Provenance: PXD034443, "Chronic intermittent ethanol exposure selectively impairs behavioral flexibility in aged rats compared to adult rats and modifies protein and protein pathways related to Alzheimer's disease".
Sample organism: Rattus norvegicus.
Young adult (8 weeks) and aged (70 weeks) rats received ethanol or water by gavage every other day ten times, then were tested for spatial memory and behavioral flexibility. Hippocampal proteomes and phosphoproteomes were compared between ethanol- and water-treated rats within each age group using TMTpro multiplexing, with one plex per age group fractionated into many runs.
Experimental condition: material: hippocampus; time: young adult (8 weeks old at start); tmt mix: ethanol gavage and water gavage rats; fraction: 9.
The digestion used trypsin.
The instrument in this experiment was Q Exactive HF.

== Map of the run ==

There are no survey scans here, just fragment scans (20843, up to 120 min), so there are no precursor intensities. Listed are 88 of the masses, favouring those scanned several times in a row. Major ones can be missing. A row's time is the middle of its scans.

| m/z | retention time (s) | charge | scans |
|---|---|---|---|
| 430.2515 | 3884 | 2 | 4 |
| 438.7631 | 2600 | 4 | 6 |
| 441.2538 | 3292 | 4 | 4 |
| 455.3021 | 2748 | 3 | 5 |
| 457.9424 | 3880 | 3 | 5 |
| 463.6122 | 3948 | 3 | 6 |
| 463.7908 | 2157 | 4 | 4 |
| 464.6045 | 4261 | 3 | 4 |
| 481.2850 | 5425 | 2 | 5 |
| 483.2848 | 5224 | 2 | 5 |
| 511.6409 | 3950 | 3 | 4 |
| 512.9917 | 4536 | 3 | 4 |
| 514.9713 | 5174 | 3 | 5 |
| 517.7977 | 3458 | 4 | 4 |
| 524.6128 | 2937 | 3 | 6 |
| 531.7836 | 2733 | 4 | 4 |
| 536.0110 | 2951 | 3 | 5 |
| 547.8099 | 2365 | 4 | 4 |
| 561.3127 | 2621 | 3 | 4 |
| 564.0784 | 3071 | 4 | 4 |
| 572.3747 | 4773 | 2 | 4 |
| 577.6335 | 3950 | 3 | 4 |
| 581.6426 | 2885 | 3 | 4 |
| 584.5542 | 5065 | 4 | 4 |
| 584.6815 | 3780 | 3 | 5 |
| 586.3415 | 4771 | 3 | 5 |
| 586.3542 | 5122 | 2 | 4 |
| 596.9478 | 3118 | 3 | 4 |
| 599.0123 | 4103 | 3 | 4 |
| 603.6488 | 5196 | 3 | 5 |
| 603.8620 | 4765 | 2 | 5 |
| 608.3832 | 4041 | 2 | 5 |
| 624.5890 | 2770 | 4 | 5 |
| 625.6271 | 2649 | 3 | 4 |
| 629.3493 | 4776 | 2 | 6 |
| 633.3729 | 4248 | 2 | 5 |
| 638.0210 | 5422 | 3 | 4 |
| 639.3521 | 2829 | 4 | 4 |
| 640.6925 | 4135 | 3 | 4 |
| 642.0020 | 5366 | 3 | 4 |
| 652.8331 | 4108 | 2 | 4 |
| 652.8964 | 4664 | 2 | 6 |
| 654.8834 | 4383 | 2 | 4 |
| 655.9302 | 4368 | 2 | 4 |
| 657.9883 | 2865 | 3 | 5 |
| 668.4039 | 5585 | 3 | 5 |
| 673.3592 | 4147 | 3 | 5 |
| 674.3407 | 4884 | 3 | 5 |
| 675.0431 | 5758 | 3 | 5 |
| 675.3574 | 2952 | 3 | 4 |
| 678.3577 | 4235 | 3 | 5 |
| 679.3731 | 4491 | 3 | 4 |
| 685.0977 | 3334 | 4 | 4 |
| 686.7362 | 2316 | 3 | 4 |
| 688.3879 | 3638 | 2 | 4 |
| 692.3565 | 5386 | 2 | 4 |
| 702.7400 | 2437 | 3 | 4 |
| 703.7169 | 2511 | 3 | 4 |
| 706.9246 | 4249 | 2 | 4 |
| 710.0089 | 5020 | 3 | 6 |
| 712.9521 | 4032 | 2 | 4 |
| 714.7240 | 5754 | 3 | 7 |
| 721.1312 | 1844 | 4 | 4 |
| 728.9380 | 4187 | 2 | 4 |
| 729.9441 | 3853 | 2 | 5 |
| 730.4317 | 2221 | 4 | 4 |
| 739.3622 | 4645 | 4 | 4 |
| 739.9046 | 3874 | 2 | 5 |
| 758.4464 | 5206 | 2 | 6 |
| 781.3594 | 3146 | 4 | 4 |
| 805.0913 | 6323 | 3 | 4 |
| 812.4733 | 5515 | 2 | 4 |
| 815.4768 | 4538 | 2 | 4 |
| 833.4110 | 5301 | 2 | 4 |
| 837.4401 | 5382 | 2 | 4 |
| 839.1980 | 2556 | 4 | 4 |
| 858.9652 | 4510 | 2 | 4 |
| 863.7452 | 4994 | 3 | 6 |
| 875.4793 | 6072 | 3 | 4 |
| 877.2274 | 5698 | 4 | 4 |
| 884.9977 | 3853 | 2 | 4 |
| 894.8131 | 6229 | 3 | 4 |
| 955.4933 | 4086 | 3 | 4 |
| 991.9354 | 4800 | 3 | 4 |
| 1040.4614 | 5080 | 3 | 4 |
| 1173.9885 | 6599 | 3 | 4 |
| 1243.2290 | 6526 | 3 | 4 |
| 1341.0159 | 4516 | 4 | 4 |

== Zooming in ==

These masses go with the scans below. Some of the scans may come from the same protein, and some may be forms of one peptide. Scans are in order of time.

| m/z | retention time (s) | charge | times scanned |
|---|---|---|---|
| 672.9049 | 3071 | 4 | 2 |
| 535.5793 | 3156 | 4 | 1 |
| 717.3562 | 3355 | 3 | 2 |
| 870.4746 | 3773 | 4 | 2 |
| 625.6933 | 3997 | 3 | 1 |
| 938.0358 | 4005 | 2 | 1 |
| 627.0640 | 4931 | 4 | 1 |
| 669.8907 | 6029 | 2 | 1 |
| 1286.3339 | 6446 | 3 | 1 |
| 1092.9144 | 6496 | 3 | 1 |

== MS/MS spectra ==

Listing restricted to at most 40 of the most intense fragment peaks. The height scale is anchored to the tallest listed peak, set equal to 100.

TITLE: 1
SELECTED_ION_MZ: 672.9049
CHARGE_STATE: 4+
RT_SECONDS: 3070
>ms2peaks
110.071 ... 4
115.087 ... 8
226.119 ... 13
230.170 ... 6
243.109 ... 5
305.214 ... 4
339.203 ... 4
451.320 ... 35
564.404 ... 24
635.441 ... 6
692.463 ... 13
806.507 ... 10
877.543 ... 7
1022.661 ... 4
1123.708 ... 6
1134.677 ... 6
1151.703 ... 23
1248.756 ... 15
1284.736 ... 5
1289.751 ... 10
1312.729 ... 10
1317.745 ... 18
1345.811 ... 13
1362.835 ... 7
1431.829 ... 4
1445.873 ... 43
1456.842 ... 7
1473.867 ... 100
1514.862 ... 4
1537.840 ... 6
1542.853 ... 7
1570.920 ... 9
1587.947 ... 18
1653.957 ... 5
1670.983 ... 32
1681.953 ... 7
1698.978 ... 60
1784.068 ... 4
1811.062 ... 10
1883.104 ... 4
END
Best candidate: (tmtpro)-RK(tmtpro)EEPPQPQLANGALK(tmtpro) (prob. 99%)
Protein: Similar to RIKEN cDNA 1110008F13 (Rab5if, F7F1P2)
Peak annotations:
226.12 → internal PQ
243.11 → internal ANG
305.21 → intact tag
339.20 → internal PQL
451.32 → y1
564.40 → y2
635.44 → y3
692.46 → y4
806.51 → y5
877.54 → y6
1022.66 → b3
1123.71 → a4
1134.68 → b4-NH3
1151.70 → b4
1248.76 → b5
1345.81 → b6
1445.87 → a7
1456.84 → b7-NH3
1473.87 → b7
1570.92 → b8
1670.98 → a9
1681.95 → b9-NH3
1698.98 → b9
1883.10 → b11

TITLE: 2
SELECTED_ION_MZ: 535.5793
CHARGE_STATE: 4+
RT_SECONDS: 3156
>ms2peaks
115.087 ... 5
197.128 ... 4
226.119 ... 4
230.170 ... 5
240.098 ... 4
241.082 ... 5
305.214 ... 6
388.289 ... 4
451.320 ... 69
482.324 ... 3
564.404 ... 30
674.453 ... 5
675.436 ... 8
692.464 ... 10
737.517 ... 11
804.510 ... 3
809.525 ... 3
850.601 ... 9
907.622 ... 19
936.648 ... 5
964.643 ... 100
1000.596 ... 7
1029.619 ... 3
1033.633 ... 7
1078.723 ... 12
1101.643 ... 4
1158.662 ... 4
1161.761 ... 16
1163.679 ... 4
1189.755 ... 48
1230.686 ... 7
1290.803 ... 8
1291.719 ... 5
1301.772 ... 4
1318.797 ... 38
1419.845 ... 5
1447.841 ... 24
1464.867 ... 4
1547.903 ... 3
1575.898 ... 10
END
Best candidate: (tmtpro)-K(tmtpro)LGGPQEEQIK(tmtpro) (prob. 99%)
Protein: Transaldolase (Taldo1, Q9EQS0)
Peak annotations:
226.12 → internal PQ
305.21 → intact tag
451.32 → y1
564.40 → y2
674.45 → y3-H2O
675.44 → y3-NH3
692.46 → y3
737.52 → b1
850.60 → b2
907.62 → b3
936.65 → a4
964.64 → b4
1161.76 → a6
1189.76 → b6
1290.80 → a7
1301.77 → b7-NH3
1318.80 → b7
1419.85 → a8
1447.84 → b8
1547.90 → a9
1575.90 → b9

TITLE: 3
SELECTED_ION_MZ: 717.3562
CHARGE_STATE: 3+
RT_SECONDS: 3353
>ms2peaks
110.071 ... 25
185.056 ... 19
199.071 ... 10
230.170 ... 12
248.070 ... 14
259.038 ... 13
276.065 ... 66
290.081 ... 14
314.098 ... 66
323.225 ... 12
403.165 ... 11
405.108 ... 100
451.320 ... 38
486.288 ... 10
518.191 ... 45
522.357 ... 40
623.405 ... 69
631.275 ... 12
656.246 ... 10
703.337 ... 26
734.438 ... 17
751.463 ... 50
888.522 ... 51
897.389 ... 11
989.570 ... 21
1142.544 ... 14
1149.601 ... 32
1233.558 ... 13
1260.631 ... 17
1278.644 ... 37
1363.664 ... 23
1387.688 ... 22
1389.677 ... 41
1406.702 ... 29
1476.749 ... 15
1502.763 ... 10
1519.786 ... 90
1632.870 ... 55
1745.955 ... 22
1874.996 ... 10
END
Best candidate: DC(cam)ELLLQEC(cam)THQTAK(tmtpro) (prob. 99%)
Protein: SEC14-like 2 (S. cerevisiae) (Sec14l2, Q5EBD0)
Peak annotations:
110.07 → imm(H)
248.07 → a2
276.07 → b2
290.08 → internal C(cam)E
403.17 → internal C(cam)EL
405.11 → b3
451.32 → y1
486.29 → y6-H2O²⁺
518.19 → b4
522.36 → y2
623.41 → y3
631.28 → b5
734.44 → y4-NH3
751.46 → y4
888.52 → y5
989.57 → y6
1149.60 → y7
1260.63 → y8-H2O
1278.64 → y8
1389.68 → y9-NH3
1406.70 → y9
1502.76 → y10-NH3
1519.79 → y10
1632.87 → y11
1745.96 → y12
1875.00 → y13

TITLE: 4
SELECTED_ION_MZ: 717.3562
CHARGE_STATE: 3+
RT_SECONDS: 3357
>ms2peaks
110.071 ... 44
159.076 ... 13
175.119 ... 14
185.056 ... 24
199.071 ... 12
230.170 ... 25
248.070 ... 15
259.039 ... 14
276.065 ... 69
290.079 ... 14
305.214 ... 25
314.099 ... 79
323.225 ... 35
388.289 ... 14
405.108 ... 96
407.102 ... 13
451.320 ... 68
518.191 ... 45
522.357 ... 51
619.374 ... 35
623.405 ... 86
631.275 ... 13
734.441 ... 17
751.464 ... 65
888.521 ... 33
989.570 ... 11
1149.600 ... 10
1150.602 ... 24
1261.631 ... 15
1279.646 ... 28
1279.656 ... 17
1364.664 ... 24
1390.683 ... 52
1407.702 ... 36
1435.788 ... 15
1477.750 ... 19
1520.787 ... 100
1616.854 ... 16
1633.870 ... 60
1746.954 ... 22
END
The same precursor as scan 3 and at about the same time. Shared peaks include scan 3's b5, y1, y2, y3, y4, y5, y6 and y7.
Best candidate: DC(cam)ELLLQEC(cam)THQTAK(tmtpro) (prob. 99%)
Protein: SEC14-like 2 (S. cerevisiae) (Sec14l2, Q5EBD0)
Peak annotations:
110.07 → imm(H)
248.07 → a2
276.07 → b2
290.08 → internal C(cam)E
305.21 → intact tag
405.11 → b3
451.32 → y1
518.19 → b4
522.36 → y2
623.41 → y3
631.28 → b5
734.44 → y4-NH3
751.46 → y4
888.52 → y5
989.57 → y6
1149.60 → y7

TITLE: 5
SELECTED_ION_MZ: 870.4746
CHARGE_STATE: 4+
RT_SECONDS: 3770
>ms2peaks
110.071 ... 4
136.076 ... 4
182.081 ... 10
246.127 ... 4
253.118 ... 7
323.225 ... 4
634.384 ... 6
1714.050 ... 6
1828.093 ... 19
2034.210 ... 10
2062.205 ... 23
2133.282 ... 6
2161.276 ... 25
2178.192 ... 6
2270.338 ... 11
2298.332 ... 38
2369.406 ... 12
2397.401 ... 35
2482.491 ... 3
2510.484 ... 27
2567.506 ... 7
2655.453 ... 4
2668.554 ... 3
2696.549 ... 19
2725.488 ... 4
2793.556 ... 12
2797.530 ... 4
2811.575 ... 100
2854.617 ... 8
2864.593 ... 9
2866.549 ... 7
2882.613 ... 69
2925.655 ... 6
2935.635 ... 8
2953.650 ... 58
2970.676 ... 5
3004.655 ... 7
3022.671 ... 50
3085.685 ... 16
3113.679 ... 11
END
Best candidate: (tmtpro)-NSK(tmtpro)PIHTTILNPHVHVIGEDAAC(cam)IAY (prob. 99%)
Protein: Calcium/calmodulin-dependent protein kinase type II subunit beta (Camk2b, P08413) (or a close relative)
Peak annotations:
110.07 → imm(H)
136.08 → imm(Y)
182.08 → y1
253.12 → y2
1714.05 → b10
1828.09 → b11
2034.21 → a13
2062.21 → b13
2133.28 → a14
2161.28 → b14
2270.34 → a15
2298.33 → b15
2369.41 → a16
2397.40 → b16
2482.49 → a17
2510.48 → b17
2567.51 → b18
2668.55 → a19
2696.55 → b19
2793.56 → b20-H2O
2811.58 → b20
2854.62 → a21
2864.59 → b21-H2O
2882.61 → b21
2925.66 → a22
2935.64 → b22-H2O
2953.65 → b22
3085.69 → a23
3113.68 → b23

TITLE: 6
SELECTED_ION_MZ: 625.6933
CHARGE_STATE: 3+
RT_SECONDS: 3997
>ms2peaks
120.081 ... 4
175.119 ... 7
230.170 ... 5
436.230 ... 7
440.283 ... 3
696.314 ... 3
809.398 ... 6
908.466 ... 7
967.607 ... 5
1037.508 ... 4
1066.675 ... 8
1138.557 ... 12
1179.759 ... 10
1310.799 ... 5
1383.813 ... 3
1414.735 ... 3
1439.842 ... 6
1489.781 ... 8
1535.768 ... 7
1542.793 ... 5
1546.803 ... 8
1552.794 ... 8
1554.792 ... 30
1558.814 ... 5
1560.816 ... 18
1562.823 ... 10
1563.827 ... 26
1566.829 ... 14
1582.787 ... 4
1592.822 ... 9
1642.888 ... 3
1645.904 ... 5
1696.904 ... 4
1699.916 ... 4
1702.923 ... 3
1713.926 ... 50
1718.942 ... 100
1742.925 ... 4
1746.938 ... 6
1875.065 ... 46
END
Best candidate: (tmtpro)-K(tmtpro)TEVLMENFR (prob. 99%)
Protein: RuvB-like 1 (Ruvbl1, P60123)
Peak annotations:
120.08 → imm(F)
175.12 → y1
436.23 → y3
696.31 → y5
809.40 → y6
908.47 → y7
967.61 → b3
1037.51 → y8
1066.68 → b4
1138.56 → y9
1179.76 → b5
1310.80 → b6
1439.84 → b7
1875.07 → precursor

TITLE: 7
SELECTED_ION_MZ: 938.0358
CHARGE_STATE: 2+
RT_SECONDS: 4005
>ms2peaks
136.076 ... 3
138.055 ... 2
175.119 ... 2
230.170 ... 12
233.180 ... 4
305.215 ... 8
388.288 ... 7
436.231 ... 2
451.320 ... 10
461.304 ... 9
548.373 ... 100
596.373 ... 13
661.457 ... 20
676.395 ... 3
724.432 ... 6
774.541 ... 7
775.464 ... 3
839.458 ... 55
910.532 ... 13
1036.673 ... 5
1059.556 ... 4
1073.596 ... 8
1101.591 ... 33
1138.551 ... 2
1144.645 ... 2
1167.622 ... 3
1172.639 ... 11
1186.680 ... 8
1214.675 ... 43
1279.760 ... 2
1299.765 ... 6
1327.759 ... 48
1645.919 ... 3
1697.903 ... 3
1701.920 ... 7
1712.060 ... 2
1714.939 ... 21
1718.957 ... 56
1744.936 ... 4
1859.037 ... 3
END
The same neutral mass as scan 6, at another charge and at about the same time. The peaks in common include that scan's y1, y3 and y9.
Best candidate: (tmtpro)-K(tmtpro)TEVLMENFR (prob. 90%)
Protein: RuvB-like 1 (Ruvbl1, P60123)
Peak annotations:
175.12 → y1
305.22 → intact tag
436.23 → y3
1138.55 → y9

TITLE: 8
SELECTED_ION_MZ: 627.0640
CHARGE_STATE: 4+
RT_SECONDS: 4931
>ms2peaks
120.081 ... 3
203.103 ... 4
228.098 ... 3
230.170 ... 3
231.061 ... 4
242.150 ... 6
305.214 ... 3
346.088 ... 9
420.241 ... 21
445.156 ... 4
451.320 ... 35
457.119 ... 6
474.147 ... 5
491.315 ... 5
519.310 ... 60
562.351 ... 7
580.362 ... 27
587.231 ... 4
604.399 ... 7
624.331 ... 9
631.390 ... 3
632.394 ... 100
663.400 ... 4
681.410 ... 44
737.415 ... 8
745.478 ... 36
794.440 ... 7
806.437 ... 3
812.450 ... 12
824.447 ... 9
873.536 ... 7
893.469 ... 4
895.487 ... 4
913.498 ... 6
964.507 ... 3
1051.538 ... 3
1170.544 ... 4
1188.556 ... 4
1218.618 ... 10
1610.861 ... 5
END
Best candidate: (tmtpro)-DVILQDDDVDC(cam)TMTEK(tmtpro) (prob. 99%)
Protein: Protein kinase C epsilon type (Prkce, P09216)
Peak annotations:
231.06 → internal DD
242.15 → internal LQ
305.21 → intact tag
346.09 → internal DDD
420.24 → b1
445.16 → internal DDDV
451.32 → y1
474.15 → internal QDDD
491.32 → a2
519.31 → b2
562.35 → y2-H2O
580.36 → y2
604.40 → a3
632.39 → b3
663.40 → y3-H2O
681.41 → y3
745.48 → b4
794.44 → y4-H2O
812.45 → y4
873.54 → b5
895.49 → y5-H2O
913.50 → y5
1170.54 → y7-H2O
1188.56 → y7
1218.62 → b8

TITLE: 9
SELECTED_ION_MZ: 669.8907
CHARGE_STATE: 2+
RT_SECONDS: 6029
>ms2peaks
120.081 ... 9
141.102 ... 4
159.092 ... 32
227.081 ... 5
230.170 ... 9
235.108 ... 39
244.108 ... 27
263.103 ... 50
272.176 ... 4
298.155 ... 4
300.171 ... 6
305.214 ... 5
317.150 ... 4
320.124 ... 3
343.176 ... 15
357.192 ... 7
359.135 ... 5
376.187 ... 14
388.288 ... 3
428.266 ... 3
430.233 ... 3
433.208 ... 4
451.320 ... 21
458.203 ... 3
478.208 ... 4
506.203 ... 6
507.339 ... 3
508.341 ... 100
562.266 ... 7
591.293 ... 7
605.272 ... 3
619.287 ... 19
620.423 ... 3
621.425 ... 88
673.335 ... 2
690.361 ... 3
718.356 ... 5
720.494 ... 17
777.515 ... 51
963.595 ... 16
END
Best candidate: DFIWGVIGK(tmtpro) (prob. 99%)
Protein: Protein kinase C epsilon type (Prkce, P09216)
Peak annotations:
120.08 → imm(F)
159.09 → imm(W)
235.11 → a2
244.11 → internal WG
263.10 → b2
272.18 → internal IW-CO
300.17 → internal IW
305.21 → intact tag
343.18 → internal WGV
357.19 → internal IWG
376.19 → b3
451.32 → y1
508.34 → y2
562.27 → b4
591.29 → a5
619.29 → b5
621.43 → y3
690.36 → a6
718.36 → b6
720.49 → y4
777.52 → y5
963.60 → y6

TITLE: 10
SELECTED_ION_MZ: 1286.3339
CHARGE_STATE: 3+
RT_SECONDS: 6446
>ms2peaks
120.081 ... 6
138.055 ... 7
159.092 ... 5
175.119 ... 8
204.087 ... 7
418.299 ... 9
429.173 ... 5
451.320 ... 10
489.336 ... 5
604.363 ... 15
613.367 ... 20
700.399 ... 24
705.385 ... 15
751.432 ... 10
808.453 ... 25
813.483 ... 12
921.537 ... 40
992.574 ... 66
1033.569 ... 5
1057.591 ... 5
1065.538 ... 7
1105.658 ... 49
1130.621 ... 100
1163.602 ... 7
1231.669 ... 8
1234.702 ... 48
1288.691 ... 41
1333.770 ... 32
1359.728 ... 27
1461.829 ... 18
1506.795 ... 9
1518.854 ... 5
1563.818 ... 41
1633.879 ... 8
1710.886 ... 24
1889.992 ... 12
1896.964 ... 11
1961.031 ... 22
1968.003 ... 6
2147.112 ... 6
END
Best candidate: (tmtpro)-LADFGLAIEVQGDQQAWFGFAGTPGYLSPEVLR (prob. 99%)
Protein: Calcium/calmodulin-dependent protein kinase type II subunit beta (Camk2b, P08413) (or a close relative)
Peak annotations:
120.08 → imm(F)
159.09 → imm(W)
175.12 → y1
418.30 → b1
429.17 → internal QGDQ
489.34 → b2
604.36 → b3
613.37 → y5
700.40 → y6
751.43 → b4
808.45 → b5
813.48 → y7
921.54 → b6
992.57 → b7
1033.57 → y9
1105.66 → b8
1130.62 → y10
1231.67 → y11
1234.70 → b9
1288.69 → y12
1333.77 → b10
1359.73 → y13
1461.83 → b11
1506.80 → y14
1518.85 → b12
1563.82 → y15
1633.88 → b13
1710.89 → y16
1889.99 → b15
1896.96 → y17
1961.03 → b16
1968.00 → y18
2147.11 → b17

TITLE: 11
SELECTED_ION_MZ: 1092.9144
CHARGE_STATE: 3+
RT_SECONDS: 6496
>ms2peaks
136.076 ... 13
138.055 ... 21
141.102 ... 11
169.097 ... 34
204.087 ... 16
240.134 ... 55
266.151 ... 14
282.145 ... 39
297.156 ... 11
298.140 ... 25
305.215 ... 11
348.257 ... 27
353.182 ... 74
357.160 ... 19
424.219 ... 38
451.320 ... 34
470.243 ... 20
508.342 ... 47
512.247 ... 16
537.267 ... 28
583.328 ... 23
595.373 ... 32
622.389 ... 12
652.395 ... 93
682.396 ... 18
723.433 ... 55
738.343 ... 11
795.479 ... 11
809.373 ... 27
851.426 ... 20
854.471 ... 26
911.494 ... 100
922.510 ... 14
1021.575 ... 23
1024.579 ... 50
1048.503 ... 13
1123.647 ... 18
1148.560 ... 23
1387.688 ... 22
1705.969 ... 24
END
Best candidate: (ac)-AAPAAPAEPQASGAPELPVC(cam)LLVLGMAGSGK(tmtpro) (prob. 90%)
Protein: GPN-loop GTPase (Gpn1, A0A8I6ATM7)
Peak annotations:
141.10 → internal AP-CO
169.10 → internal AP
240.13 → internal APA
282.15 → b3
297.16 → internal PQA
298.14 → internal PAE
305.22 → intact tag
353.18 → b4
357.16 → internal PVC(cam)
424.22 → b5
451.32 → y1
470.24 → internal LPVC(cam)
508.34 → y2
512.25 → internal PQASGA
537.27 → internal PAAPAE
583.33 → internal PVC(cam)LL
595.37 → y3
652.40 → y4
682.40 → internal PVC(cam)LLV
723.43 → y5
854.47 → y6
911.49 → y7
1024.58 → y8
1123.65 → y9
1705.97 → y14

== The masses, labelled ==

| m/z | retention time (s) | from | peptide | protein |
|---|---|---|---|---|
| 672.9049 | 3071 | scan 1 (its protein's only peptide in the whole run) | (tmtpro)-RK(tmtpro)EEPPQPQLANGALK(tmtpro) | Rab5if (rests on one peptide) |
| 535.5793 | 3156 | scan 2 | (tmtpro)-K(tmtpro)LGGPQEEQIK(tmtpro) | Taldo1 |
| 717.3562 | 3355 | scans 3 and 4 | DC(cam)ELLLQEC(cam)THQTAK(tmtpro) | Sec14l2 |
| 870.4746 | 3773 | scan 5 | (tmtpro)-NSK(tmtpro)PIHTTILNPHVHVIGEDAAC(cam)IAY | Camk2b (or a close relative) |
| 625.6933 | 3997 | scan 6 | (tmtpro)-K(tmtpro)TEVLMENFR | Ruvbl1 |
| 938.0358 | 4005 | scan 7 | (tmtpro)-K(tmtpro)TEVLMENFR | Ruvbl1 |
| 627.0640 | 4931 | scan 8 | (tmtpro)-DVILQDDDVDC(cam)TMTEK(tmtpro) | Prkce |
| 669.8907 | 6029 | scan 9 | DFIWGVIGK(tmtpro) | Prkce |
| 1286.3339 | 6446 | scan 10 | (tmtpro)-LADFGLAIEVQGDQQAWFGFAGTPGYLSPEVLR | Camk2b (or a close relative) |
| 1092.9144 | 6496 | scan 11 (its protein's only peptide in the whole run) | (ac)-AAPAAPAEPQASGAPELPVC(cam)LLVLGMAGSGK(tmtpro) | Gpn1 (rests on one peptide) |

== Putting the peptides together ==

- Scans 5 and 10: 2 peptides of Calcium/calmodulin-dependent protein kinase type II subunit beta (Camk2b, P08413). These scans cover residues 155-187 and 470-495 of its 542 residues. Each could also come from a close relative.
- Scans 8 and 9: 2 peptides of Protein kinase C epsilon type (Prkce, P09216). These scans cover residues 188-196 and 442-457 of its 737 residues.